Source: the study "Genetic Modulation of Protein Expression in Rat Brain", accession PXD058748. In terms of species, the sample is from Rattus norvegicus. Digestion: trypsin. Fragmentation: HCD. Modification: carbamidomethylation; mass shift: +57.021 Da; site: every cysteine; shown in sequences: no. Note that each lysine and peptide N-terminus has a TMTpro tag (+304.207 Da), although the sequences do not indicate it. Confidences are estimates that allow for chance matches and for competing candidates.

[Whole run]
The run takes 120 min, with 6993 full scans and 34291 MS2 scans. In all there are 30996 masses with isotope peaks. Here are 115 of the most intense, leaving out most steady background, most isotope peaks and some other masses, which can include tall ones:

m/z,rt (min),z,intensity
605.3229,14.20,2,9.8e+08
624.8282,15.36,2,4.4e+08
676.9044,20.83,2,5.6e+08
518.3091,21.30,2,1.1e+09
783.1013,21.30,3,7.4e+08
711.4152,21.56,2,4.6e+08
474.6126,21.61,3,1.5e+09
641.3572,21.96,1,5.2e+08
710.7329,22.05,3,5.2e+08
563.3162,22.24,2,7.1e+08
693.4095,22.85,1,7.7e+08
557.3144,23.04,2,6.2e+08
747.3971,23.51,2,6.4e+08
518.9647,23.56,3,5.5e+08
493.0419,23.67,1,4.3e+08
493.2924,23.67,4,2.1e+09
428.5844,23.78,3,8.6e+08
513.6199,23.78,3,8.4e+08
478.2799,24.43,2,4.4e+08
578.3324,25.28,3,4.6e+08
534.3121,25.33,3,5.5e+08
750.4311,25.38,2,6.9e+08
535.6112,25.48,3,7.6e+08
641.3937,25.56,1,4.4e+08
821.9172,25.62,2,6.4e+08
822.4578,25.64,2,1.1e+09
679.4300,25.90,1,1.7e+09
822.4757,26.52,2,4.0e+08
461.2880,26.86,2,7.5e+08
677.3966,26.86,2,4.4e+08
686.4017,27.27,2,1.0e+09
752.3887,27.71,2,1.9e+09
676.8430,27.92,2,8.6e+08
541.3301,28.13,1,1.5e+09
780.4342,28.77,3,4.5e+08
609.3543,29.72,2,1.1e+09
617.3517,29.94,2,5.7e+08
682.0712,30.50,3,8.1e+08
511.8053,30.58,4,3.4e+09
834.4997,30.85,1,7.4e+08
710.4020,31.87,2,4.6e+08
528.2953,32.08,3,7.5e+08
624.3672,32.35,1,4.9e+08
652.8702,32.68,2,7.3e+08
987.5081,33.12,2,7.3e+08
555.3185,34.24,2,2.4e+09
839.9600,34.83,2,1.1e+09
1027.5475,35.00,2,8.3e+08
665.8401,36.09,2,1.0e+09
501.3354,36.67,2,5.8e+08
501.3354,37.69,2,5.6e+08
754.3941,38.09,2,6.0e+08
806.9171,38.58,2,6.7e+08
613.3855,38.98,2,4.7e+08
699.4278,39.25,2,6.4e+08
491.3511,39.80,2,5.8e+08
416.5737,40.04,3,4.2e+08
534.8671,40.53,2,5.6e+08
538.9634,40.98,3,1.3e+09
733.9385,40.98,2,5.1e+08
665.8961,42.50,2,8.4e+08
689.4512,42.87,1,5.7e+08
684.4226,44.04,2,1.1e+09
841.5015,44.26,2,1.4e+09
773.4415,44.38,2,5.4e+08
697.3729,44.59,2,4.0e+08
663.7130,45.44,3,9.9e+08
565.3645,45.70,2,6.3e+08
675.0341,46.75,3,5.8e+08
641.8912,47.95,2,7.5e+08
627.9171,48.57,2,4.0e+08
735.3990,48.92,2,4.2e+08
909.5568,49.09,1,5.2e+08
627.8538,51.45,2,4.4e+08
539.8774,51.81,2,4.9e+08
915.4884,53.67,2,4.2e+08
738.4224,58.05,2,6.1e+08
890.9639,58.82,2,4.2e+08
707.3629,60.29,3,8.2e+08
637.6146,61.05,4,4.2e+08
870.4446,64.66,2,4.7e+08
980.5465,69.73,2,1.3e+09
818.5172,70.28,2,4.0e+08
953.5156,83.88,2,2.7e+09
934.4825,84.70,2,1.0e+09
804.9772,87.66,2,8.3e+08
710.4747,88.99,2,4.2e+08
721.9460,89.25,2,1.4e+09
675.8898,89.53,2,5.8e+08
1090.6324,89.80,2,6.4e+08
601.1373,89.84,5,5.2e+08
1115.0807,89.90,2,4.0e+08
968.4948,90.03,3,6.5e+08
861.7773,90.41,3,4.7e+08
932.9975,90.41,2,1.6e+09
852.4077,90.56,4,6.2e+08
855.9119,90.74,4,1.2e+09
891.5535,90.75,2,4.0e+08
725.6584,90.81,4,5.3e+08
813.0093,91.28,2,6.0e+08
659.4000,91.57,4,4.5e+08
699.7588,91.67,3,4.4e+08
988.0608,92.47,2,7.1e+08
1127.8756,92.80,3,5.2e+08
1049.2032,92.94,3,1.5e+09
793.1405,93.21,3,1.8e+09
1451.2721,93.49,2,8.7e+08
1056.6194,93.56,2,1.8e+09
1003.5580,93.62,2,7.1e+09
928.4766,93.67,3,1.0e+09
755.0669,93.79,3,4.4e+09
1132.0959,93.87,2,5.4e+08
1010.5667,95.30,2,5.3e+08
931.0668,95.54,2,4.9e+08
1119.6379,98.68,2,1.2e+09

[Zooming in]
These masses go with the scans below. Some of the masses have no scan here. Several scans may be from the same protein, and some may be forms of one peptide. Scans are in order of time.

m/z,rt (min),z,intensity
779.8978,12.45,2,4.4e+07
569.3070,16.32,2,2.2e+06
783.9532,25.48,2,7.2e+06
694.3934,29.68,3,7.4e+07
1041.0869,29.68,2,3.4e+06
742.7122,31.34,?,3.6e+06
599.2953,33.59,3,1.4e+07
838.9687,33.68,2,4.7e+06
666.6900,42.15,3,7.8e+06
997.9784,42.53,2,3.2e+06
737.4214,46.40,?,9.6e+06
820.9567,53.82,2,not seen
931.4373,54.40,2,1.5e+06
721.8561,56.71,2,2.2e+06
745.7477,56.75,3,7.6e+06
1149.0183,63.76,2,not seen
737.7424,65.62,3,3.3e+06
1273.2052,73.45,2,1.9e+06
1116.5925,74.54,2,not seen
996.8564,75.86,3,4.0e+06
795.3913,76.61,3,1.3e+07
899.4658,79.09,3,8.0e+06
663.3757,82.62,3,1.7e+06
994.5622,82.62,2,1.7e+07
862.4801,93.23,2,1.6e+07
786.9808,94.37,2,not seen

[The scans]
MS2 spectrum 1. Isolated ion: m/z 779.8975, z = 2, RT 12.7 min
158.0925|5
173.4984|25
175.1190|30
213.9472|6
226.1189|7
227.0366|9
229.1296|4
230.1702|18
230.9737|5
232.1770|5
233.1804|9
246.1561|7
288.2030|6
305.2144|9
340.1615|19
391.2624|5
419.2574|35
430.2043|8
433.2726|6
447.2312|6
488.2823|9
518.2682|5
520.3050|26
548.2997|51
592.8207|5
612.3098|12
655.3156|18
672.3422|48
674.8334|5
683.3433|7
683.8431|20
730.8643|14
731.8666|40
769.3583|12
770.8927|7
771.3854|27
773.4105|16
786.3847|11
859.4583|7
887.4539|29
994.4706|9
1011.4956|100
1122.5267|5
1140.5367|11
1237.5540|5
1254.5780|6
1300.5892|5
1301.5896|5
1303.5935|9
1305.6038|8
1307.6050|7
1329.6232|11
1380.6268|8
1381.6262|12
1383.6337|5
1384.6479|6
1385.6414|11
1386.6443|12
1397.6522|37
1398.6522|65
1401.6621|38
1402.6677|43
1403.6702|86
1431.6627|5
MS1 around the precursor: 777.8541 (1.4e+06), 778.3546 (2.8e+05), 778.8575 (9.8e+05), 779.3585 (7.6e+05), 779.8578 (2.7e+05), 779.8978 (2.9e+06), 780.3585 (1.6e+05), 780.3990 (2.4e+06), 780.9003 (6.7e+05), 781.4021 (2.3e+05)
Leading candidate: NEPQNPGANSAR
Probability correct: 99%
Could also be: -
Source protein: Ras-related protein Rab-5A (Rab5a, M0RC99)
Assignments: 158.0925 -> y1-NH3 | 175.1190 -> y1 | 226.1189 -> PQ internal | 229.1296 -> y2-NH3 | 246.1561 -> y2 | 305.2144 -> tag ion | 340.1615 -> PQN internal | 391.2624 -> a1 | 419.2574 -> b1 | 430.2043 -> y4-NH3 | 447.2312 -> y4 | 518.2682 -> y5 | 520.3050 -> a2 | 548.2997 -> b2 | 655.3156 -> y7-NH3 | 672.3422 -> y7 | 769.3583 -> y8-NH3 | 770.8927 -> p-H2O++ | 771.3854 -> p-NH3++ | 773.4105 -> b4 | 786.3847 -> y8 | 859.4583 -> a5 | 887.4539 -> b5 | 994.4706 -> y10-NH3 | 1011.4956 -> y10 | 1122.5267 -> y11-H2O | 1140.5367 -> y11

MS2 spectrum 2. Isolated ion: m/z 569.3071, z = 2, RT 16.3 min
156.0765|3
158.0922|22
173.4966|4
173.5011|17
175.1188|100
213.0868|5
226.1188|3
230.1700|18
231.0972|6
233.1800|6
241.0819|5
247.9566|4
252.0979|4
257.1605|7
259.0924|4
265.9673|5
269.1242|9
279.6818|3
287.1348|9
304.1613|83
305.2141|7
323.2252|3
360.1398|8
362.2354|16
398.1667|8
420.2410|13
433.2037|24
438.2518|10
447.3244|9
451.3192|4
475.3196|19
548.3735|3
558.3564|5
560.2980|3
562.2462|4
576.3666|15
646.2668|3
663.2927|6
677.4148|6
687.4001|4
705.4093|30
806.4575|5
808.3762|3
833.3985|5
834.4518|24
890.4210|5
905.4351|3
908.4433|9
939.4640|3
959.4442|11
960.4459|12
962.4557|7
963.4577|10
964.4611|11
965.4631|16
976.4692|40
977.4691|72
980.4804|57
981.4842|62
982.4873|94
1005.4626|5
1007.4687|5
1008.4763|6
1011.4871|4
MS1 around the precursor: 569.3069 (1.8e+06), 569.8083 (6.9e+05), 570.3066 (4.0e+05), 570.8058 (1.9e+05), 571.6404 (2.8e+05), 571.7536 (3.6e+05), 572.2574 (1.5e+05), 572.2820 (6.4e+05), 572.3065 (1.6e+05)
Leading candidate: GITEEER
Probability correct: 98%
Could also be: -
Source protein: SH3 and multiple ankyrin repeat domains protein 2 (Shank2, Q9QX74)
Assignments: 158.0922 -> y1-NH3 | 175.1188 -> y1 | 287.1348 -> y2-NH3 | 304.1613 -> y2 | 305.2141 -> tag ion | 360.1398 -> TEE internal | 362.2354 -> b1 | 433.2037 -> y3 | 447.3244 -> a2 | 475.3196 -> b2 | 548.3735 -> a3 | 558.3564 -> b3-H2O | 560.2980 -> p-H2O++ | 562.2462 -> y4 | 576.3666 -> b3 | 646.2668 -> y5-NH3 | 663.2927 -> y5 | 677.4148 -> a4 | 687.4001 -> b4-H2O | 705.4093 -> b4 | 806.4575 -> a5 | 834.4518 -> b5

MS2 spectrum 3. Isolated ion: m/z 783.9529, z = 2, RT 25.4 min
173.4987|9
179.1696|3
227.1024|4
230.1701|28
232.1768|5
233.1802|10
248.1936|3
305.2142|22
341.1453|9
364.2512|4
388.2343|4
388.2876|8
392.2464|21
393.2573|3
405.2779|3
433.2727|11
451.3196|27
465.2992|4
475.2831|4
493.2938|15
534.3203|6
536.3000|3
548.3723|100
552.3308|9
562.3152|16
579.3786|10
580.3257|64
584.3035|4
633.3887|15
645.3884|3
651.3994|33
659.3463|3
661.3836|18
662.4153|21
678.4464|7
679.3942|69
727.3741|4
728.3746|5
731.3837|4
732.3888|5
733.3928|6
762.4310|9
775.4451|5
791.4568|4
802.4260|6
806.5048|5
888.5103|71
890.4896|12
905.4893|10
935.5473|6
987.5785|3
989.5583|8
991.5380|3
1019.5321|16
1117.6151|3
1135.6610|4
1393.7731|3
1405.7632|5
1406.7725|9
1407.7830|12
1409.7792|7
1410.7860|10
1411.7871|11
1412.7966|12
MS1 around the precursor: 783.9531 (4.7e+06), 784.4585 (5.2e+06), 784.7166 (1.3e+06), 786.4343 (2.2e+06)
Leading candidate: STSVPENPK
Probability correct: 99%
Could also be: -
Source protein: Glucocorticoid receptor (Nr3c1, P06536)
Assignments: 227.1024 -> PE internal | 305.2142 -> tag ion | 341.1453 -> PEN internal | 364.2512 -> a1 | 392.2464 -> b1 | 451.3196 -> y1 | 465.2992 -> a2 | 475.2831 -> b2-H2O | 493.2938 -> b2 | 548.3723 -> y2 | 552.3308 -> a3 | 562.3152 -> b3-H2O | 580.3257 -> b3 | 645.3884 -> y3-NH3 | 651.3994 -> a4 | 661.3836 -> b4-H2O | 662.4153 -> y3 | 679.3942 -> b4 | 775.4451 -> p-NH3++ | 791.4568 -> y4 | 888.5103 -> y5 | 905.4893 -> b6 | 987.5785 -> y6 | 991.5380 -> a7 | 1019.5321 -> b7

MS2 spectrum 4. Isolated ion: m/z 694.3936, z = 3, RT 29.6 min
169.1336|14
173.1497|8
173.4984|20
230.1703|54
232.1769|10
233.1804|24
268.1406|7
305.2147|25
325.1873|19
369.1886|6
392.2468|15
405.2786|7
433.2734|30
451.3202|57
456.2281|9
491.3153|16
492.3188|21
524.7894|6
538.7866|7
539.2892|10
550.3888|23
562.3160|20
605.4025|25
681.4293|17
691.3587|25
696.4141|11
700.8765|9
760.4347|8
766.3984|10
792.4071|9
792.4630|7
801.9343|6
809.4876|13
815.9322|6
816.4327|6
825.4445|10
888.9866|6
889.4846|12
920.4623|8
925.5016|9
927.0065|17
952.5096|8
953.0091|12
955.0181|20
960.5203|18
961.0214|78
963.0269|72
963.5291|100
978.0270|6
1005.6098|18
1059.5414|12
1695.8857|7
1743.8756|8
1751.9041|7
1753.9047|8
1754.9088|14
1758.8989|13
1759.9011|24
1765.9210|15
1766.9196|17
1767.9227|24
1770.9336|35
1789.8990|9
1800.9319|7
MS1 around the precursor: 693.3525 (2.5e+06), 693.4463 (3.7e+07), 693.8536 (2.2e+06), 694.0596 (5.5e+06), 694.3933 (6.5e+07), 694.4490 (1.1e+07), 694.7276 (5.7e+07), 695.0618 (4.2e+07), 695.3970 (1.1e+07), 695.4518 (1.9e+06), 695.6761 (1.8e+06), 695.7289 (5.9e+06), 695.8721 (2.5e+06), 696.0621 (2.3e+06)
Leading candidate: QEETQRPVQMVK
Probability correct: 99%
Could also be: -
Source protein: EH domain-containing protein 3 (Ehd3, Q8R491)
Assignments: 305.2147 -> tag ion | 325.1873 -> PVQ internal | 405.2786 -> a1 | 433.2734 -> b1 | 451.3202 -> y1 | 456.2281 -> PVQM internal | 538.7866 -> b6++ | 550.3888 -> y2 | 562.3160 -> b2 | 681.4293 -> y3 | 691.3587 -> b3 | 700.8765 -> b9++ | 760.4347 -> y10++ | 766.3984 -> b10++ | 792.4071 -> b4 | 792.4630 -> y4-NH3 | 809.4876 -> y4 | 815.9322 -> b11++ | 816.4327 -> b11++ 13C | 920.4623 -> b5 | 1005.6098 -> y6 | 1059.5414 -> b6-NH3

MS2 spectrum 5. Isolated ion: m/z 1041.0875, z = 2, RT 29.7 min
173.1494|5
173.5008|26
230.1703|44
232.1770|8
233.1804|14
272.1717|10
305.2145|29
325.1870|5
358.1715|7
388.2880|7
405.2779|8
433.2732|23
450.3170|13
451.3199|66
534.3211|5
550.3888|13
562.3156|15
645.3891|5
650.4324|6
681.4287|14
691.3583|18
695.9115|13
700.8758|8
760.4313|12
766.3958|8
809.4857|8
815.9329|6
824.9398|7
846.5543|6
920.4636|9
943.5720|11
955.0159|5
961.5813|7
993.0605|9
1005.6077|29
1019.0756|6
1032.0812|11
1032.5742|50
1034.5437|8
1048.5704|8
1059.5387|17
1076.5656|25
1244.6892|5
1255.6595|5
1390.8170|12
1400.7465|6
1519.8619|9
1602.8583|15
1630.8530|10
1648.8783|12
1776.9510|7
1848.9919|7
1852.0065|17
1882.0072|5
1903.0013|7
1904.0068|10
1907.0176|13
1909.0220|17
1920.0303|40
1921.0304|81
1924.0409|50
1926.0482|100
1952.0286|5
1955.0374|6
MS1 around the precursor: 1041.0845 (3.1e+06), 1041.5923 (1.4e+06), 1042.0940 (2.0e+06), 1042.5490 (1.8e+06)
Same neutral mass as scan 4, at another charge and at about the same time. The peaks in common include that scan's b10++, b11++, y1, y2, y3, y4, y6 and y10++.
Leading candidate: QEETQRPVQMVK
Probability correct: 99%
Could also be: -
Source protein: EH domain-containing protein 3 (Ehd3, Q8R491)
Assignments: 305.2145 -> tag ion | 325.1870 -> PVQ internal | 405.2779 -> a1 | 433.2732 -> b1 | 451.3199 -> y1 | 534.3211 -> a2 | 550.3888 -> y2 | 562.3156 -> b2 | 645.3891 -> y8++ | 681.4287 -> y3 | 691.3583 -> b3 | 695.9115 -> y9++ | 700.8758 -> b9++ | 760.4313 -> y10++ | 766.3958 -> b10++ | 809.4857 -> y4 | 815.9329 -> b11++ | 920.4636 -> b5 | 1005.6077 -> y6 | 1032.0812 -> p-H2O++ | 1032.5742 -> p-NH3++ | 1048.5704 -> a6 | 1059.5387 -> b6-NH3 | 1076.5656 -> b6 | 1255.6595 -> b8-NH3 | 1390.8170 -> y9 | 1400.7465 -> b9 | 1519.8619 -> y10 | 1602.8583 -> a11 | 1630.8530 -> b11

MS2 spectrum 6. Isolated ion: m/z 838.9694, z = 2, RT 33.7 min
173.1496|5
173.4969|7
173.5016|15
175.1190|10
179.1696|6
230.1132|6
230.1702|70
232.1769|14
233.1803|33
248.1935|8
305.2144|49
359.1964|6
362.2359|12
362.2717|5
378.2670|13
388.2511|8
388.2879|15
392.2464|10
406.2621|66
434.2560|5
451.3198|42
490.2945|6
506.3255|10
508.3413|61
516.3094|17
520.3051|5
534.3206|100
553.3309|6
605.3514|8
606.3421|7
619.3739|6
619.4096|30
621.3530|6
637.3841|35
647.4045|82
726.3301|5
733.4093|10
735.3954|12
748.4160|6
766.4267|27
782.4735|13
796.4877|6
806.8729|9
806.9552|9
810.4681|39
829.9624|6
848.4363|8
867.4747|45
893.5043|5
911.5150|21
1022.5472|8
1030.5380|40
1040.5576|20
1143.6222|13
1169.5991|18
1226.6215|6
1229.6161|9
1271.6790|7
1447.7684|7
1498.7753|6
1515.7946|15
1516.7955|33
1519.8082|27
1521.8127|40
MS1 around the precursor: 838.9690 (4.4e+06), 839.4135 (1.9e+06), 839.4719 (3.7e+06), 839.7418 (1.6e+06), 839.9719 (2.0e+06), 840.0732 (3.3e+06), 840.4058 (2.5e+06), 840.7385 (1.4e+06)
Leading candidate: TQIYTEEGK
Probability correct: 99%
Could also be: -
Source protein: Netrin-G1 (Ntng1, A6HV45)
Assignments: 305.2144 -> tag ion | 378.2670 -> a1 | 406.2621 -> b1 | 451.3198 -> y1 | 506.3255 -> a2 | 508.3413 -> y2 | 516.3094 -> b2-H2O | 534.3206 -> b2 | 619.3739 -> y3-H2O | 619.4096 -> a3 | 637.3841 -> y3 | 647.4045 -> b3 | 748.4160 -> y4-H2O | 766.4267 -> y4 | 782.4735 -> a4 | 810.4681 -> b4 | 829.9624 -> p-H2O++ | 867.4747 -> y5 | 893.5043 -> b5-H2O | 911.5150 -> b5 | 1022.5472 -> b6-H2O | 1030.5380 -> y6 | 1040.5576 -> b6 | 1143.6222 -> y7 | 1169.5991 -> b7 | 1226.6215 -> b8 | 1271.6790 -> y8

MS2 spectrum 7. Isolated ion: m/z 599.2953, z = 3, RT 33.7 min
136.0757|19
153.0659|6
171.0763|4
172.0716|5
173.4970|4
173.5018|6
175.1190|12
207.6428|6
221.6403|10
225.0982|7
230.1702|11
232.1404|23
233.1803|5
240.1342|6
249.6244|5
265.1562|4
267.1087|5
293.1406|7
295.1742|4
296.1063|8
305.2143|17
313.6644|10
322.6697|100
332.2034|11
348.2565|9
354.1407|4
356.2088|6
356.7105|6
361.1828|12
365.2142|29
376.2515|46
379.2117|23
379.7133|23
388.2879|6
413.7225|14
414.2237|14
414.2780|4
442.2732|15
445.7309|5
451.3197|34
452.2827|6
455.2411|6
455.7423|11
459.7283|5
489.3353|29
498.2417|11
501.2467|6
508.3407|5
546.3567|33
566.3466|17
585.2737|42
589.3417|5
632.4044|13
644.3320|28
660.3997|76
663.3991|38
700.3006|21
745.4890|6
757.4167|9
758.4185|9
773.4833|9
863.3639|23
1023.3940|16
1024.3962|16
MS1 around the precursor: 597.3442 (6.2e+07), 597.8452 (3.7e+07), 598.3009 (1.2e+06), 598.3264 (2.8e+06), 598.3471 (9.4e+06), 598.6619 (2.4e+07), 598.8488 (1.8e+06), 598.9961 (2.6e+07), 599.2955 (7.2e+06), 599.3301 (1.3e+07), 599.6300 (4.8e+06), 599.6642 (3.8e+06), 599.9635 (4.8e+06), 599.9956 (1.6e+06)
Leading candidate: ALGNICYDSHEGR
Probability correct: 99%
Could also be: -
Source protein: Rap1 GTPase-GDP dissociation stimulator 1 (Rap1gds1, A0A0G2K1D2)
Assignments: 136.0757 -> Imm-Y | 172.0716 -> GN internal | 175.1190 -> y1 | 225.0982 -> SH internal | 232.1404 -> y2 | 249.6244 -> y4++ | 267.1087 -> HE internal | 293.1406 -> y5++ | 305.2143 -> tag ion | 348.2565 -> a1 | 354.1407 -> SHE internal | 361.1828 -> y3 | 376.2515 -> b1 | 489.3353 -> b2 | 498.2417 -> y4 | 546.3567 -> b3 | 585.2737 -> y5 | 632.4044 -> a4 | 660.3997 -> b4 | 700.3006 -> y6 | 745.4890 -> a5 | 773.4833 -> b5 | 863.3639 -> y7 | 1023.3940 -> y8 | 1024.3962 -> y8 13C

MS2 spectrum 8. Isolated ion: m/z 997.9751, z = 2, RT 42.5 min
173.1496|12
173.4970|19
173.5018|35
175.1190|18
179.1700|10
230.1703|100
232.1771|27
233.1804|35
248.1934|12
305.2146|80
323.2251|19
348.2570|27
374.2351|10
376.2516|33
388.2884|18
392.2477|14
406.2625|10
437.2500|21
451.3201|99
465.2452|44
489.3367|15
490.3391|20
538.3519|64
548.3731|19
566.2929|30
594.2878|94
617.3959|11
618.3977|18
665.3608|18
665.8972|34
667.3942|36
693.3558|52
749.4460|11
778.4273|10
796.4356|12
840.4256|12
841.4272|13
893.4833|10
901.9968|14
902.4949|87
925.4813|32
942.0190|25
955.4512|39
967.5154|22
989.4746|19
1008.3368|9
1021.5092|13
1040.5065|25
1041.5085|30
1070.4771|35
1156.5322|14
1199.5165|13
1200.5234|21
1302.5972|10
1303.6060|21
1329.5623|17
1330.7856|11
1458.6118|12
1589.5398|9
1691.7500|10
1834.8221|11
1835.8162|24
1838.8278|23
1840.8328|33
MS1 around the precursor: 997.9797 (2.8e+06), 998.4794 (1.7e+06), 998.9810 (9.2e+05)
Leading candidate: CEVFDDEEESK
Probability correct: 99%
Could also be: -
Source protein: Cilia- and flagella-associated protein 36 (Cfap36, Q4V8E4)
Assignments: 305.2146 -> tag ion | 437.2500 -> a1 | 451.3201 -> y1 | 465.2452 -> b1 | 538.3519 -> y2 | 566.2929 -> a2 | 594.2878 -> b2 | 665.3608 -> a3 | 667.3942 -> y3 | 693.3558 -> b3 | 778.4273 -> y4-H2O | 796.4356 -> y4 | 840.4256 -> b4 | 925.4813 -> y5 | 955.4512 -> b5 | 989.4746 -> p-NH3++ | 1040.5065 -> y6 | 1041.5085 -> y6 13C | 1070.4771 -> b6 | 1199.5165 -> b7 | 1302.5972 -> y8

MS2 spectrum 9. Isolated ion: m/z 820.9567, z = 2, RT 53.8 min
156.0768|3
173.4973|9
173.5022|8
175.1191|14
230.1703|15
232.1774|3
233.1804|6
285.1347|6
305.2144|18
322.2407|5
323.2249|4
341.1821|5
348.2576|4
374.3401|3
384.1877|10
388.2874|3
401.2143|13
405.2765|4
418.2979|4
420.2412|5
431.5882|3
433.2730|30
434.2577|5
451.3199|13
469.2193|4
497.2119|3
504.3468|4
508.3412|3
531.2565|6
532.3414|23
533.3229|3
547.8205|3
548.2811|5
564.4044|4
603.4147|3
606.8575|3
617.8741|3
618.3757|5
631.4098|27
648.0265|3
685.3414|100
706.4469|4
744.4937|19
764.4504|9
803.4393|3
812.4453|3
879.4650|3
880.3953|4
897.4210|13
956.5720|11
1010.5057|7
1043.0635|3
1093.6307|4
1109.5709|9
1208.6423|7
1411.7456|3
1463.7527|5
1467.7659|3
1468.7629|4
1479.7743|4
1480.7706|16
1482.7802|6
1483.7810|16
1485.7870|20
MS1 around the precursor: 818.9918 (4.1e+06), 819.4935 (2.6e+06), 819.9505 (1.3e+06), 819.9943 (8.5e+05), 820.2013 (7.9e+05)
Leading candidate: QVVLPDHFPER
Probability correct: 99%
Could also be: -
Source protein: Potassium channel tetramerization domain containing 16 (Kctd16, A0ABK0M5I7)
Assignments: 175.1191 -> y1 | 285.1347 -> HF internal | 305.2144 -> tag ion | 384.1877 -> y3-NH3 | 401.2143 -> y3 | 405.2765 -> a1 | 433.2730 -> b1 | 497.2119 -> PDHF internal | 504.3468 -> a2 | 531.2565 -> y4-NH3 | 532.3414 -> b2 | 548.2811 -> y4 | 603.4147 -> a3 | 631.4098 -> b3 | 685.3414 -> y5 | 744.4937 -> b4 | 812.4453 -> p-NH3++ | 880.3953 -> y7-NH3 | 897.4210 -> y7 | 956.5720 -> b6 | 1010.5057 -> y8 | 1093.6307 -> b7 | 1109.5709 -> y9 | 1208.6423 -> y10

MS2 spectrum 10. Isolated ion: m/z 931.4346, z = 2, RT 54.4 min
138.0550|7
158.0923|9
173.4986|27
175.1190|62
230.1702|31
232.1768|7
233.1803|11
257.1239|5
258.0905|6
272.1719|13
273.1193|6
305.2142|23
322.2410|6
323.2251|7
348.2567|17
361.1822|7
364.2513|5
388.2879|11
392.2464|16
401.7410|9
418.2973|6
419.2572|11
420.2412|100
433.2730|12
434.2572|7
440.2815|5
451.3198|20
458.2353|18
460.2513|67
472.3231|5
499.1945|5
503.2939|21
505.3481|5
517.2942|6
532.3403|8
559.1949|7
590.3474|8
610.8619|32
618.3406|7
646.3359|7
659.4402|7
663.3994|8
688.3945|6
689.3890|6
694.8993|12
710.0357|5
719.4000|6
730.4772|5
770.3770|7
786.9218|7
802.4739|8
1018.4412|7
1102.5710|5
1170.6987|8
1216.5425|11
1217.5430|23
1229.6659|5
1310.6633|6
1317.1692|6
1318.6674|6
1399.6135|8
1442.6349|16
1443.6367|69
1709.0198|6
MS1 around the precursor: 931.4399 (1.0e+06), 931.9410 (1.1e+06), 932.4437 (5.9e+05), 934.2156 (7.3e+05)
Leading candidate: DPEPTPCWDGLDR
Probability correct: 95%
Could also be: -
Source protein: RBR-type E3 ubiquitin transferase (Rnf31, E9PU29)
Assignments: 158.0923 -> y1-NH3 | 175.1190 -> y1 | 273.1193 -> y2-NH3 | 305.2142 -> tag ion | 392.2464 -> a1 | 420.2412 -> b1 | 460.2513 -> y4 | 517.2942 -> b2 | 559.1949 -> PCWD internal | 618.3406 -> a3 | 646.3359 -> b3 | 1018.4412 -> y8 | 1216.5425 -> y10 | 1442.6349 -> y12

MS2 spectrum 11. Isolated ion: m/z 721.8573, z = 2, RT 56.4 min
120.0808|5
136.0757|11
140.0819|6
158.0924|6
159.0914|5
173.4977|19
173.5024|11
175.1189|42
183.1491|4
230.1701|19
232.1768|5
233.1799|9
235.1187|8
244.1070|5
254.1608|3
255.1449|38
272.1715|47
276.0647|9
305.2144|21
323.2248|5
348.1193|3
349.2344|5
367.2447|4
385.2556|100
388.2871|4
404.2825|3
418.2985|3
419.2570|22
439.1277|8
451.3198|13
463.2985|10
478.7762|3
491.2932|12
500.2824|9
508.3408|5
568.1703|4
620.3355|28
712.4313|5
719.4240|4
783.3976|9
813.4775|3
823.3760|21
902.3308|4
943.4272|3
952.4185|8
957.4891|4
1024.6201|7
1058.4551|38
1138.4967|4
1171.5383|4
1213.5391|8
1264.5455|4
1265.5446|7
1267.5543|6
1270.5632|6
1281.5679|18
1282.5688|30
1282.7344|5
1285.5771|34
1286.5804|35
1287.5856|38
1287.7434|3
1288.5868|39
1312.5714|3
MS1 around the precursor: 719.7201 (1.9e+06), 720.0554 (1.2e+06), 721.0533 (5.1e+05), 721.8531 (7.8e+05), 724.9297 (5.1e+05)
Leading candidate: WEYCDIPR
Probability correct: 99%
Could also be: -
Source protein: Plasminogen (Plg, Q01177)
Assignments: 136.0757 -> Imm-Y | 158.0924 -> y1-NH3 | 159.0914 -> Imm-W | 175.1189 -> y1 | 254.1608 -> y2-H2O | 255.1449 -> y2-NH3 | 272.1715 -> y2 | 276.0647 -> CD internal | 305.2144 -> tag ion | 367.2447 -> y3-H2O | 385.2556 -> y3 | 439.1277 -> YCD internal | 463.2985 -> a1 | 491.2932 -> b1 | 500.2824 -> y4 | 568.1703 -> EYCD internal | 620.3355 -> b2 | 783.3976 -> b3 | 823.3760 -> y6 | 943.4272 -> b4 | 952.4185 -> y7 | 1058.4551 -> b5 | 1171.5383 -> b6

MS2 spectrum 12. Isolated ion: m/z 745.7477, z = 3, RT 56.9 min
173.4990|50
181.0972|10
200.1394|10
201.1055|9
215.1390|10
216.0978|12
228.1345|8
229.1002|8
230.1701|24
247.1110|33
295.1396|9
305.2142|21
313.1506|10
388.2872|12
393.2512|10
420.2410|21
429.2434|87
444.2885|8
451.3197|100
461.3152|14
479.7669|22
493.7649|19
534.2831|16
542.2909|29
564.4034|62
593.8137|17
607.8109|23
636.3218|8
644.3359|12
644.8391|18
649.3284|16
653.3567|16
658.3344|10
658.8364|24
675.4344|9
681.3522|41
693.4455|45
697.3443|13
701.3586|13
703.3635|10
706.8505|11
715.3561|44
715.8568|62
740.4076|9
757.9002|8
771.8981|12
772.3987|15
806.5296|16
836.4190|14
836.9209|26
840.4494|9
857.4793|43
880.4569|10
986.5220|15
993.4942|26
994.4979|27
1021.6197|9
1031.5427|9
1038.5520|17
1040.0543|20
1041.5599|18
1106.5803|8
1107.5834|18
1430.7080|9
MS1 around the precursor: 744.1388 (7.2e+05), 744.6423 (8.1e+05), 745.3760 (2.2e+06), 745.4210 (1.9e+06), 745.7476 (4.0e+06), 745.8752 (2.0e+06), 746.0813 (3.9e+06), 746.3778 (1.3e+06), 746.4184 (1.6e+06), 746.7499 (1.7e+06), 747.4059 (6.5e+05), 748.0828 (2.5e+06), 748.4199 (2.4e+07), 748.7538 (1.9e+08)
Leading candidate: RPSPDEPMTNLELK
Probability correct: 99%
Could also be: -
Source protein: Cysteine and histidine-rich domain-containing protein 1 (Chordc1, D4A4T9)
Assignments: 200.1394 -> NL-CO internal | 201.1055 -> PM-CO internal | 216.0978 -> TN internal | 228.1345 -> NL internal | 229.1002 -> PM internal | 305.2142 -> tag ion | 420.2410 -> b5-H2O++ | 429.2434 -> b5++ | 451.3197 -> y1 | 461.3152 -> b1 | 493.7649 -> b6++ | 542.2909 -> b7++ | 564.4034 -> y2 | 607.8109 -> b8++ | 649.3284 -> b9-H2O++ | 658.3344 -> b9++ | 675.4344 -> y3-H2O | 693.4455 -> y3 | 715.3561 -> b10++ | 715.8568 -> b10++ 13C | 771.8981 -> b11++ | 772.3987 -> b11++ 13C | 806.5296 -> y4 | 836.4190 -> b12++ | 836.9209 -> b12++ 13C | 840.4494 -> b5-NH3 | 857.4793 -> b5 | 986.5220 -> b6 | 1021.6197 -> y6

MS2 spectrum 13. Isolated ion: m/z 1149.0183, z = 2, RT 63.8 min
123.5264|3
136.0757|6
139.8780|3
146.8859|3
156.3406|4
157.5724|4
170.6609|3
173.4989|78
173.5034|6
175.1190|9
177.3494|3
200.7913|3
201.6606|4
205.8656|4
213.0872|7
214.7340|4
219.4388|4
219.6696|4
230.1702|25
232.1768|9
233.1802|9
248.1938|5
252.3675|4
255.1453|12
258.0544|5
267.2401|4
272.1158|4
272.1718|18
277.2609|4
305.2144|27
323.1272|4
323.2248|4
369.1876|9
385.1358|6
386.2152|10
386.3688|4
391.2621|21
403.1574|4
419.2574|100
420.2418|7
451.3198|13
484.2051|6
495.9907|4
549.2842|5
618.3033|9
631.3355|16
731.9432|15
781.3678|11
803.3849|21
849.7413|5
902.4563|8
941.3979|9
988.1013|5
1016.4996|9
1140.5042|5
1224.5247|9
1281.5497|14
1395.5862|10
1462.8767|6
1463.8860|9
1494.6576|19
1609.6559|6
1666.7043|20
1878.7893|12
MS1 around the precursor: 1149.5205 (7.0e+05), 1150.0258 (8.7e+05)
Leading candidate: NPDGDVNGPWCYTMNPR
Probability correct: 99%
Could also be: -
Source protein: Plasminogen (Plg, Q01177)
Assignments: 136.0757 -> Imm-Y | 175.1190 -> y1 | 213.0872 -> PD internal | 255.1453 -> y2-NH3 | 272.1718 -> y2 | 305.2144 -> tag ion | 369.1876 -> y3-NH3 | 385.1358 -> PDGD internal | 386.2152 -> y3 | 391.2621 -> a1 | 419.2574 -> b1 | 484.2051 -> PDGDV internal | 618.3033 -> y5 | 631.3355 -> b3 | 781.3678 -> y6 | 803.3849 -> b5 | 902.4563 -> b6 | 941.3979 -> y7 | 1016.4996 -> b7 | 1140.5042 -> p-NH3++ | 1224.5247 -> y9 | 1281.5497 -> y10 | 1395.5862 -> y11 | 1494.6576 -> y12 | 1666.7043 -> y14 | 1878.7893 -> y16

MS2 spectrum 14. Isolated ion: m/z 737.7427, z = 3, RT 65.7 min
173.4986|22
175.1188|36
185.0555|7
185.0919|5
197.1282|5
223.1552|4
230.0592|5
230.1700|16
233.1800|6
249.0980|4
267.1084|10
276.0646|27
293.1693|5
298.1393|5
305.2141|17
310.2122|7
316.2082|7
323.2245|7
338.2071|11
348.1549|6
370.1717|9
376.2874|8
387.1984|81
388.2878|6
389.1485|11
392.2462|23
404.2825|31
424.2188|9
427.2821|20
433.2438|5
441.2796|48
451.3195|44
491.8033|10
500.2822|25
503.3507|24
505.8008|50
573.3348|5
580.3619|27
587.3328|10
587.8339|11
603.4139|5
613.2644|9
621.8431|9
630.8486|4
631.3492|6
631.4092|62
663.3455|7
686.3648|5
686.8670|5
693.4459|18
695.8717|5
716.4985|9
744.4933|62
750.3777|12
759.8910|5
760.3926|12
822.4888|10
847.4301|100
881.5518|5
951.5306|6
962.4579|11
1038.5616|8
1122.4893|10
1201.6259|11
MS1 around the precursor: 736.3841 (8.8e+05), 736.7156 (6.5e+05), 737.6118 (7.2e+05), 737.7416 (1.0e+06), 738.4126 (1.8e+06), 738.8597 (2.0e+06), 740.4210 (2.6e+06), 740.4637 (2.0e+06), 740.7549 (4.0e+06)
Leading candidate: VVQLHEYSEELEK
Probability correct: 99%
Could also be: -
Source protein: Structural maintenance of chromosomes protein 1A (Smc1a, Q9Z1M9)
Assignments: 249.0980 -> HE-H2O internal | 267.1084 -> HE internal | 305.2141 -> tag ion | 376.2874 -> a1 | 404.2825 -> b1 | 441.2796 -> b5++ | 451.3195 -> y1 | 503.3507 -> b2 | 505.8008 -> b6++ | 580.3619 -> y2 | 587.3328 -> b7++ | 587.8339 -> b7++ 13C | 603.4139 -> a3 | 621.8431 -> b8-H2O++ | 630.8486 -> b8++ | 631.3492 -> b8++ 13C | 631.4092 -> b3 | 686.3648 -> b9-H2O++ | 686.8670 -> b9-H2O++ 13C | 693.4459 -> y3 | 716.4985 -> a4 | 744.4933 -> b4 | 759.8910 -> b10++ | 822.4888 -> y4 | 881.5518 -> b5 | 951.5306 -> y5 | 1038.5616 -> y6 | 1201.6259 -> y7

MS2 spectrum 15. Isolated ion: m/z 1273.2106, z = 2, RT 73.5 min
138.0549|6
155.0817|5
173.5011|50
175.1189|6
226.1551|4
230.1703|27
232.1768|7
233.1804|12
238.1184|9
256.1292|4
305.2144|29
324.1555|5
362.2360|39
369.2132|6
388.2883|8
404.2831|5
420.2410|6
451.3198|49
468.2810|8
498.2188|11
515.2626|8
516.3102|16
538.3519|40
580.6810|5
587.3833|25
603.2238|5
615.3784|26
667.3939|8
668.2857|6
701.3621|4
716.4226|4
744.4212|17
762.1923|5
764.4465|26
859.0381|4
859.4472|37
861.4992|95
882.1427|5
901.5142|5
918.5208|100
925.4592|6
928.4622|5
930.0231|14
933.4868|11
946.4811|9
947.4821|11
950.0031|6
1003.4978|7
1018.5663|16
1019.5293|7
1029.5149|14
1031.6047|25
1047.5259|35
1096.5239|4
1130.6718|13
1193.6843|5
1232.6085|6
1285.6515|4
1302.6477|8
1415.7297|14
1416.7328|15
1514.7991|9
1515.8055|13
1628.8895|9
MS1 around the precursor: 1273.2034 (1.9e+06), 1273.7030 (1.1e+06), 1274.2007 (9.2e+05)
Leading candidate: GPGVEDSTPSALVIGPPESK
Probability correct: 90%
Could also be: -
Source protein: Rab11 family-interacting protein 5 (Rab11fip5, A0A0G2K1W1)
Assignments: 155.0817 -> PG internal | 238.1184 -> PSA-H2O internal | 256.1292 -> PSA internal | 305.2144 -> tag ion | 324.1555 -> PPE internal | 362.2360 -> b1 | 369.2132 -> PSAL internal | 451.3198 -> y1 | 468.2810 -> PSALV internal | 498.2188 -> PGVED internal | 516.3102 -> b3 | 538.3519 -> y2 | 587.3833 -> a4 | 615.3784 -> b4 | 667.3939 -> y3 | 716.4226 -> a5 | 744.4212 -> b5 | 764.4465 -> y4 | 859.4472 -> b6 | 861.4992 -> y5 | 918.5208 -> y6 | 928.4622 -> b7-H2O | 946.4811 -> b7 | 947.4821 -> b7 13C | 1019.5293 -> a8 | 1029.5149 -> b8-H2O | 1031.6047 -> y7 | 1047.5259 -> b8 | 1130.6718 -> y8 | 1302.6477 -> b11 | 1415.7297 -> b12 | 1416.7328 -> b12 13C | 1514.7991 -> b13 | 1515.8055 -> b13 13C

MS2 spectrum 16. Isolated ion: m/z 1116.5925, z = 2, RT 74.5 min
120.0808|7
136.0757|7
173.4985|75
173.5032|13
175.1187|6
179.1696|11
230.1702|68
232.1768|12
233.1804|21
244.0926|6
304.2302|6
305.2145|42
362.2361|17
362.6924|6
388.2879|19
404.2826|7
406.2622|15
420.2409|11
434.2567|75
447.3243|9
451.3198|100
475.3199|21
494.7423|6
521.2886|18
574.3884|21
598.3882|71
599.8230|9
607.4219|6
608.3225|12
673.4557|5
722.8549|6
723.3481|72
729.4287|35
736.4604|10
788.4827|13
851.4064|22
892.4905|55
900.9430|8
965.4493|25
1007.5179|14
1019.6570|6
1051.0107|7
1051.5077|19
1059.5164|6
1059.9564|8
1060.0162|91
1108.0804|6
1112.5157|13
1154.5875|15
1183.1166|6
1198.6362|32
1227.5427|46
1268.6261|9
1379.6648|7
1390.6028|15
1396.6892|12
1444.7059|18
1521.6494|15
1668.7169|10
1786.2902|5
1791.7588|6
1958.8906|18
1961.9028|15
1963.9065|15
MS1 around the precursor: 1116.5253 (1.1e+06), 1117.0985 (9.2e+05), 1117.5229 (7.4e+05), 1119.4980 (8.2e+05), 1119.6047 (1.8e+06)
Leading candidate: GLVVDMDGFEEERK
Probability correct: 99%
Could also be: -
Source protein: Alanine--tRNA ligase, cytoplasmic (Aars1, P50475)
Assignments: 120.0808 -> Imm-F | 305.2145 -> tag ion | 362.2361 -> b1 | 447.3243 -> a2 | 451.3198 -> y1 | 475.3199 -> b2 | 574.3884 -> b3 | 599.8230 -> y7++ | 607.4219 -> y2 | 673.4557 -> b4 | 722.8549 -> y9++ | 736.4604 -> y3 | 788.4827 -> b5 | 1108.0804 -> p-NH3++ | 1198.6362 -> y7 | 1444.7059 -> y9

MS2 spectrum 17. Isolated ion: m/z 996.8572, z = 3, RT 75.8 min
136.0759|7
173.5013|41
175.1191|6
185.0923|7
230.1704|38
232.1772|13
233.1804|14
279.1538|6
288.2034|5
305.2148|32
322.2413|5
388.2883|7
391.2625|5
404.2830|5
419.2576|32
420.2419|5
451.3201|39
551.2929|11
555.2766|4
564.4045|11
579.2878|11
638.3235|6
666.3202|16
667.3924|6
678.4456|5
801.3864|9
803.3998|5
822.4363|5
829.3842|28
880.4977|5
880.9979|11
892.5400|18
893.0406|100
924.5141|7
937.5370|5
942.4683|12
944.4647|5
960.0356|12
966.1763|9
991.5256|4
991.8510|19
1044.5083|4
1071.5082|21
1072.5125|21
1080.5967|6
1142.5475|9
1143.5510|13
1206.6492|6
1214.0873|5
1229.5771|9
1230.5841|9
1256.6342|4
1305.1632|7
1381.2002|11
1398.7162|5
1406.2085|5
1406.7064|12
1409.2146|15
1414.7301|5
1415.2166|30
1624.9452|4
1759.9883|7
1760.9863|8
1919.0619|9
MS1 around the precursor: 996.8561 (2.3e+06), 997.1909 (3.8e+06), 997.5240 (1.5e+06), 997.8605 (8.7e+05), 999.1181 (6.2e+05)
Leading candidate: NCSYLEASPSLEQLREENLK
Probability correct: 99%
Could also be: -
Source protein: Arginine--tRNA ligase, cytoplasmic (Rars1, P40329)
Assignments: 136.0759 -> Imm-Y | 305.2148 -> tag ion | 391.2625 -> a1 | 419.2576 -> b1 | 451.3201 -> y1 | 551.2929 -> a2 | 555.2766 -> PSLEQ internal | 564.4045 -> y2 | 579.2878 -> b2 | 638.3235 -> a3 | 666.3202 -> b3 | 667.3924 -> y8++ | 678.4456 -> y3 | 801.3864 -> a4 | 829.3842 -> b4 | 880.4977 -> y12++ | 942.4683 -> b5 | 1071.5082 -> b6 | 1072.5125 -> b6 13C | 1080.5967 -> y16++ | 1142.5475 -> b7 | 1229.5771 -> b8 | 1230.5841 -> b8 13C | 1759.9883 -> y12 | 1760.9863 -> y12 13C

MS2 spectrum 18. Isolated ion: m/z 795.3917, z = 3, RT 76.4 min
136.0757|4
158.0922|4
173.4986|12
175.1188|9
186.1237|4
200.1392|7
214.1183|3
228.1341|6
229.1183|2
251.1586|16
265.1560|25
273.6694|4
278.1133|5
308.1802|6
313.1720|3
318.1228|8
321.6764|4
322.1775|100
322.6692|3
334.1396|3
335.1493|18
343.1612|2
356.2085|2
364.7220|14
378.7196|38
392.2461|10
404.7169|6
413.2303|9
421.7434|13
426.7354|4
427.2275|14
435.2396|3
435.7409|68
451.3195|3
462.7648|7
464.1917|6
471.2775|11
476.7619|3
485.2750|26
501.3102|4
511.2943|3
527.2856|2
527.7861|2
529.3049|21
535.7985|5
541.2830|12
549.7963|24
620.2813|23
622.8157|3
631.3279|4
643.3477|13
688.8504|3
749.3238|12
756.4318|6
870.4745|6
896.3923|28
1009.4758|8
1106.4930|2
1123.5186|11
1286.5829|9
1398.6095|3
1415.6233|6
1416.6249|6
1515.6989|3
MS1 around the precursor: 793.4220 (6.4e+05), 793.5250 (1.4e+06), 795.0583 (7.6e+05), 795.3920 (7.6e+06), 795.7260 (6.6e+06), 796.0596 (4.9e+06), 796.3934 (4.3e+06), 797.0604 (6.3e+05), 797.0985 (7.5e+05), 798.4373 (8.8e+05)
Leading candidate: SHNLNVEYNIFEGVECR
Probability correct: 99%
Could also be: -
Source protein: Dihydropyrimidinase-related protein 4 (Dpysl4, Q62951)
Assignments: 136.0757 -> Imm-Y | 158.0922 -> y1-NH3 | 175.1188 -> y1 | 186.1237 -> NV-CO internal | 200.1392 -> NL-CO internal | 214.1183 -> NV internal | 228.1341 -> NL internal | 229.1183 -> VE internal | 265.1560 -> b2++ | 278.1133 -> YN internal | 313.1720 -> b3-H2O++ | 318.1228 -> y2-NH3 | 322.1775 -> b3++ | 334.1396 -> FEG internal | 335.1493 -> y2 | 343.1612 -> NVE internal | 378.7196 -> b4++ | 392.2461 -> b1 | 426.7354 -> b5-H2O++ | 427.2275 -> b5-NH3++ | 435.7409 -> b5++ | 464.1917 -> y3 | 476.7619 -> b6-NH3++ | 485.2750 -> b6++ | 501.3102 -> a2 | 511.2943 -> b2-H2O | 529.3049 -> b2 | 541.2830 -> b7-NH3++ | 549.7963 -> b7++ | 620.2813 -> y5 | 622.8157 -> b8-NH3++ | 631.3279 -> b8++ | 643.3477 -> b3 | 749.3238 -> y6 | 756.4318 -> b4 | 870.4745 -> b5 | 896.3923 -> y7 | 1009.4758 -> y8 | 1106.4930 -> y9-NH3 | 1123.5186 -> y9 | 1286.5829 -> y10 | 1398.6095 -> y11-NH3 | 1415.6233 -> y11 | 1416.6249 -> y11 13C

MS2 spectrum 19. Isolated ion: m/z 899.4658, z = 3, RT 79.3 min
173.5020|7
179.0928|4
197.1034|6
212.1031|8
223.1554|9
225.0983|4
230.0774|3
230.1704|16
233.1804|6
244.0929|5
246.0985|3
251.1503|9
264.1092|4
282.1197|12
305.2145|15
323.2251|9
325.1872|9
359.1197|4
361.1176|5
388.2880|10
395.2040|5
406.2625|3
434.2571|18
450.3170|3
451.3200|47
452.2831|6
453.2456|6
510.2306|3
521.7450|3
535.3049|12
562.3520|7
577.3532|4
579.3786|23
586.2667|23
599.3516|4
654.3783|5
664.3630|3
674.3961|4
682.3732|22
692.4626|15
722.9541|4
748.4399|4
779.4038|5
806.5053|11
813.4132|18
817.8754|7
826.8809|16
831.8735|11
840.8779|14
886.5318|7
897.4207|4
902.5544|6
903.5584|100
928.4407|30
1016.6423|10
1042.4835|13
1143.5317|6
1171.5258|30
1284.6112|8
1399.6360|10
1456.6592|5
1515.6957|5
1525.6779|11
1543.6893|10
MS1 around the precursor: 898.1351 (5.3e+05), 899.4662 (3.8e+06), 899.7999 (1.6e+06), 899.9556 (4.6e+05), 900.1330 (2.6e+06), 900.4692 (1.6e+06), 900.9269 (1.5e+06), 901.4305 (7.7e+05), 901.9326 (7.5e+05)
Leading candidate: ETFMDNEIDGSHLPNLQK
Probability correct: 99%
Could also be: -
Source protein: SH3 and multiple ankyrin repeat domains protein 2 (Shank2, Q9QX74)
Assignments: 197.1034 -> SH-CO internal | 212.1031 -> PN internal | 223.1554 -> HL-CO internal | 225.0983 -> SH internal | 230.0774 -> DN internal | 244.0929 -> NE internal | 251.1503 -> HL internal | 264.1092 -> GSH-H2O internal | 282.1197 -> GSH internal | 305.2145 -> tag ion | 325.1872 -> LPN internal | 359.1197 -> DNE internal | 361.1176 -> MDN internal | 395.2040 -> GSHL internal | 406.2625 -> a1 | 434.2571 -> b1 | 451.3200 -> y1 | 452.2831 -> y5++ | 453.2456 -> PNLQ internal | 535.3049 -> b2 | 562.3520 -> y2-NH3 | 577.3532 -> y7++ | 579.3786 -> y2 | 654.3783 -> a3 | 664.3630 -> b3-H2O | 682.3732 -> b3 | 692.4626 -> y3 | 806.5053 -> y4 | 813.4132 -> b4 | 831.8735 -> b12-H2O++ | 840.8779 -> b12++ | 886.5318 -> y5-NH3 | 897.4207 -> b13++ | 903.5584 -> y5 | 928.4407 -> b5 | 1016.6423 -> y6 | 1042.4835 -> b6 | 1143.5317 -> a7 | 1171.5258 -> b7 | 1284.6112 -> b8 | 1399.6360 -> b9 | 1456.6592 -> b10 | 1515.6957 -> a11 | 1525.6779 -> b11-H2O | 1543.6893 -> b11

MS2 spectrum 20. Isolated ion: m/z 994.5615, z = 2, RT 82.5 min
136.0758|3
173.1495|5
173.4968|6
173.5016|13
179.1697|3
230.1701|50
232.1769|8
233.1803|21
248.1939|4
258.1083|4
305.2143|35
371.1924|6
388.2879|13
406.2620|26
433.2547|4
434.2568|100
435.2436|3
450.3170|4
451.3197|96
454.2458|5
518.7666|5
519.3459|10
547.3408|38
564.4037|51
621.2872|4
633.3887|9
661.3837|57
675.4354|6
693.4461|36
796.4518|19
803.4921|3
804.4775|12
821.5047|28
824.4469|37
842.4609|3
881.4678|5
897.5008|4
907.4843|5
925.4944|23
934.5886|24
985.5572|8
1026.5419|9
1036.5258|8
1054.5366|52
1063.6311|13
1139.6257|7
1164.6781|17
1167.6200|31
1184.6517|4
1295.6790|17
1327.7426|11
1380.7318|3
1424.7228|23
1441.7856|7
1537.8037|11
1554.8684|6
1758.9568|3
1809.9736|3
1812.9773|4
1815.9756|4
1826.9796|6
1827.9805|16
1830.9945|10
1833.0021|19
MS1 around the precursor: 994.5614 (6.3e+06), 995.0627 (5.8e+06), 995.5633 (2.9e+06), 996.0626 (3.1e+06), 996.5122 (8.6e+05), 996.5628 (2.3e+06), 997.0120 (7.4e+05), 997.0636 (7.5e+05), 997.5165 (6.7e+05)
Leading candidate: ELNYTELQELK
Probability correct: 99%
Could also be: -
Source protein: TBC1 domain family member 24 (Tbc1d24, A0A0G2K5B0)
Assignments: 136.0758 -> Imm-Y | 258.1083 -> QE internal | 305.2143 -> tag ion | 371.1924 -> ELQ internal | 406.2620 -> a1 | 434.2568 -> b1 | 451.3197 -> y1 | 519.3459 -> a2 | 547.3408 -> b2 | 564.4037 -> y2 | 633.3887 -> a3 | 661.3837 -> b3 | 675.4354 -> y3-H2O | 693.4461 -> y3 | 796.4518 -> a4 | 803.4921 -> y4-H2O | 804.4775 -> y4-NH3 | 821.5047 -> y4 | 824.4469 -> b4 | 897.5008 -> a5 | 907.4843 -> b5-H2O | 925.4944 -> b5 | 934.5886 -> y5 | 985.5572 -> p-H2O++ | 1026.5419 -> a6 | 1036.5258 -> b6-H2O | 1054.5366 -> b6 | 1063.6311 -> y6 | 1139.6257 -> a7 | 1164.6781 -> y7 | 1167.6200 -> b7 | 1295.6790 -> b8 | 1327.7426 -> y8 | 1424.7228 -> b9 | 1441.7856 -> y9 | 1537.8037 -> b10 | 1554.8684 -> y10

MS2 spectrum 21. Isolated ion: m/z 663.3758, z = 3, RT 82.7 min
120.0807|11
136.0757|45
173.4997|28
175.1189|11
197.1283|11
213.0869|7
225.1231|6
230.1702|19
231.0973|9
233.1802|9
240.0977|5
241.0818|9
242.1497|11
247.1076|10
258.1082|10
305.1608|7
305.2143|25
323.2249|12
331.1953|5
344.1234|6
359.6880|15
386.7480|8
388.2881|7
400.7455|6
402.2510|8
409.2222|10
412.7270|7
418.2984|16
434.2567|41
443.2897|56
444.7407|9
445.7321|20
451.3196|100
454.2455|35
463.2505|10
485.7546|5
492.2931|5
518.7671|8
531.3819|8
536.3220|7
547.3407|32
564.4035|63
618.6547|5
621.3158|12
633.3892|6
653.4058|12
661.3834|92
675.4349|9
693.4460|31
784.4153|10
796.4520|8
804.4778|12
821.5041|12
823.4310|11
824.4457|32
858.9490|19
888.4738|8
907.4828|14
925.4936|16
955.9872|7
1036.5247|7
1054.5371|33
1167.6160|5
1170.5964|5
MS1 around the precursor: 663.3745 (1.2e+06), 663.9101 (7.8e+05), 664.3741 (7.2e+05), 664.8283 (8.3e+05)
Same neutral mass as scan 20, in a different charge state and at about the same time. Recurring here: scan 20's b4, b5, b6, b7, y1, y2, y3 and y4.
Leading candidate: ELNYTELQELK
Probability correct: 99%
Could also be: -
Source protein: TBC1 domain family member 24 (Tbc1d24, A0A0G2K5B0)
Assignments: 136.0757 -> Imm-Y | 213.0869 -> TE-H2O internal | 231.0973 -> TE internal | 240.0977 -> QE-H2O internal | 242.1497 -> LQ internal | 258.1082 -> QE internal | 305.2143 -> tag ion | 402.2510 -> y4-H2O++ | 434.2567 -> b1 | 451.3196 -> y1 | 547.3407 -> b2 | 564.4035 -> y2 | 633.3892 -> a3 | 661.3834 -> b3 | 675.4349 -> y3-H2O | 693.4460 -> y3 | 796.4520 -> a4 | 804.4778 -> y4-NH3 | 821.5041 -> y4 | 824.4457 -> b4 | 907.4828 -> b5-H2O | 925.4936 -> b5 | 1036.5247 -> b6-H2O | 1054.5371 -> b6 | 1167.6160 -> b7

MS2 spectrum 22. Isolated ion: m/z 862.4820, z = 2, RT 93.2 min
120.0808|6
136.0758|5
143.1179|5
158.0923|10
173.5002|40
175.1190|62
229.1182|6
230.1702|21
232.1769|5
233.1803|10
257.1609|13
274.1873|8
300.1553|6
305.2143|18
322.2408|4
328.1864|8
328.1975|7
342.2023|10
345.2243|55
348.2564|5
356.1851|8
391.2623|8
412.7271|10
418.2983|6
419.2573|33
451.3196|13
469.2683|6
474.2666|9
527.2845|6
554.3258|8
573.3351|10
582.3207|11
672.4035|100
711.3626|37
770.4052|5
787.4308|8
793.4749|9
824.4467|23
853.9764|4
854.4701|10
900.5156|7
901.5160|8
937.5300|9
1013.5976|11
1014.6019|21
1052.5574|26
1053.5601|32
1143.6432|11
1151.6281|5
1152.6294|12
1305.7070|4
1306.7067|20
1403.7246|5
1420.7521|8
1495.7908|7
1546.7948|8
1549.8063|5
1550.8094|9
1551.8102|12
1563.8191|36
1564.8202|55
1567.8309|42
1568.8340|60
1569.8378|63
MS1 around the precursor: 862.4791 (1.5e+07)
Leading candidate: NYELLDVVEAVR
Probability correct: 99%
Could also be: -
Source protein: RBR-type E3 ubiquitin transferase (Rnf31, E9PU29)
Assignments: 136.0758 -> Imm-Y | 158.0923 -> y1-NH3 | 175.1190 -> y1 | 229.1182 -> LD internal | 257.1609 -> y2-NH3 | 274.1873 -> y2 | 300.1553 -> VEA internal | 305.2143 -> tag ion | 328.1864 -> LDV internal | 328.1975 -> y3-NH3 | 342.2023 -> LLD internal | 345.2243 -> y3 | 391.2623 -> a1 | 419.2573 -> b1 | 474.2666 -> y4 | 554.3258 -> a2 | 573.3351 -> y5 | 582.3207 -> b2 | 672.4035 -> y6 | 711.3626 -> b3 | 770.4052 -> y7-NH3 | 787.4308 -> y7 | 824.4467 -> b4 | 900.5156 -> y8 | 901.5160 -> y8 13C | 937.5300 -> b5 | 1013.5976 -> y9 | 1052.5574 -> b6 | 1053.5601 -> b6 13C | 1151.6281 -> b7 | 1305.7070 -> y11

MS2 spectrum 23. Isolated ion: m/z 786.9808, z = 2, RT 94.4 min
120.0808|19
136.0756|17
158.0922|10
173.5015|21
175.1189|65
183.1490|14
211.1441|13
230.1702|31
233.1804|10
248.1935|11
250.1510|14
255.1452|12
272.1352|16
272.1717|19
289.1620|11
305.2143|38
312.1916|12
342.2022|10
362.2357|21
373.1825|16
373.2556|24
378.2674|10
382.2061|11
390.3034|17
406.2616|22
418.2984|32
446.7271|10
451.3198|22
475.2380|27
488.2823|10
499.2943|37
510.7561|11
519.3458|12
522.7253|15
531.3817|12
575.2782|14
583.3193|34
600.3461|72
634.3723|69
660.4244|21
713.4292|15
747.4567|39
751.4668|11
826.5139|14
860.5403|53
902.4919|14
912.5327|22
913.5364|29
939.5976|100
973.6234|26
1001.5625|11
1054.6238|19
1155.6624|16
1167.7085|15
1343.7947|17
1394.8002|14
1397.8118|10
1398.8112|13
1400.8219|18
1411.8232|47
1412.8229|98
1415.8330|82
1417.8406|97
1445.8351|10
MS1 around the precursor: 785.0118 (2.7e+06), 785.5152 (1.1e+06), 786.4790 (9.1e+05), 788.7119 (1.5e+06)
Leading candidate: TLDLLIPLTNR
Probability correct: 90%
Could also be: -
Source protein: Ankyrin repeat and SOCS box-containing 3 (Asb3, A0A0G2KA67)
Assignments: 158.0922 -> y1-NH3 | 175.1189 -> y1 | 272.1352 -> y2-NH3 | 289.1620 -> y2 | 305.2143 -> tag ion | 312.1916 -> PLT internal | 342.2022 -> LDL internal | 373.1825 -> y3-NH3 | 378.2674 -> a1 | 406.2616 -> b1 | 519.3458 -> b2 | 583.3193 -> y5-NH3 | 600.3461 -> y5 | 634.3723 -> b3 | 713.4292 -> y6 | 747.4567 -> b4 | 826.5139 -> y7 | 860.5403 -> b5 | 939.5976 -> y8 | 973.6234 -> b6 | 1054.6238 -> y9 | 1167.7085 -> y10

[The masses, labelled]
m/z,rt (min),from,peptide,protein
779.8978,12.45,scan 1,NEPQNPGANSAR,Rab5a
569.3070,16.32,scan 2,GITEEER,Shank2
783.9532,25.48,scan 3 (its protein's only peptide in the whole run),STSVPENPK,Nr3c1 (rests on one peptide)
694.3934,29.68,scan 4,QEETQRPVQMVK,Ehd3
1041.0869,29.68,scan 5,QEETQRPVQMVK,Ehd3
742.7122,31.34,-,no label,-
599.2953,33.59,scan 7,ALGNICYDSHEGR,Rap1gds1
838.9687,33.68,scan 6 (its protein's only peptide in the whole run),TQIYTEEGK,Ntng1 (rests on one peptide)
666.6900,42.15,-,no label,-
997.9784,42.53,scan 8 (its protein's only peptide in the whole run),CEVFDDEEESK,Cfap36 (rests on one peptide)
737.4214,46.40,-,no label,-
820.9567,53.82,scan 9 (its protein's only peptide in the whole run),QVVLPDHFPER,Kctd16 (rests on one peptide)
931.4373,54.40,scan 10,DPEPTPCWDGLDR,Rnf31
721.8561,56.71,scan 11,WEYCDIPR,Plg
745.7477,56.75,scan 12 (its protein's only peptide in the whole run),RPSPDEPMTNLELK,Chordc1 (rests on one peptide)
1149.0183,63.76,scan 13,NPDGDVNGPWCYTMNPR,Plg
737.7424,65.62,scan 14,VVQLHEYSEELEK,Smc1a
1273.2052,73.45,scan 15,GPGVEDSTPSALVIGPPESK,Rab11fip5
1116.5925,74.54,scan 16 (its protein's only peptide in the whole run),GLVVDMDGFEEERK,Aars1 (rests on one peptide)
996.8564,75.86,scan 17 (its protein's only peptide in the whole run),NCSYLEASPSLEQLREENLK,Rars1 (rests on one peptide)
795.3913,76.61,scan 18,SHNLNVEYNIFEGVECR,Dpysl4
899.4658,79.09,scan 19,ETFMDNEIDGSHLPNLQK,Shank2
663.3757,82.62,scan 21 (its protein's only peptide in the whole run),ELNYTELQELK,Tbc1d24 (rests on one peptide)
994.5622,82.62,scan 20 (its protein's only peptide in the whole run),ELNYTELQELK,Tbc1d24 (rests on one peptide)
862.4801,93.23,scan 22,NYELLDVVEAVR,Rnf31
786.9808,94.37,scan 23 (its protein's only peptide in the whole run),TLDLLIPLTNR,Asb3 (rests on one peptide)

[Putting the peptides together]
- Scans 2 and 19: 2 peptides of SH3 and multiple ankyrin repeat domains protein 2 (Shank2, Q9QX74). These scans cover residues 484-490 and 1430-1447 of its 1474 residues.
- Scans 10 and 22: 2 peptides of RBR-type E3 ubiquitin transferase (Rnf31, E9PU29). These scans cover residues 618-630 and 662-673 of its 1062 residues.
- Scans 11 and 13: 2 peptides of Plasminogen (Plg, Q01177). These scans cover residues 254-261 and 533-549 of its 812 residues.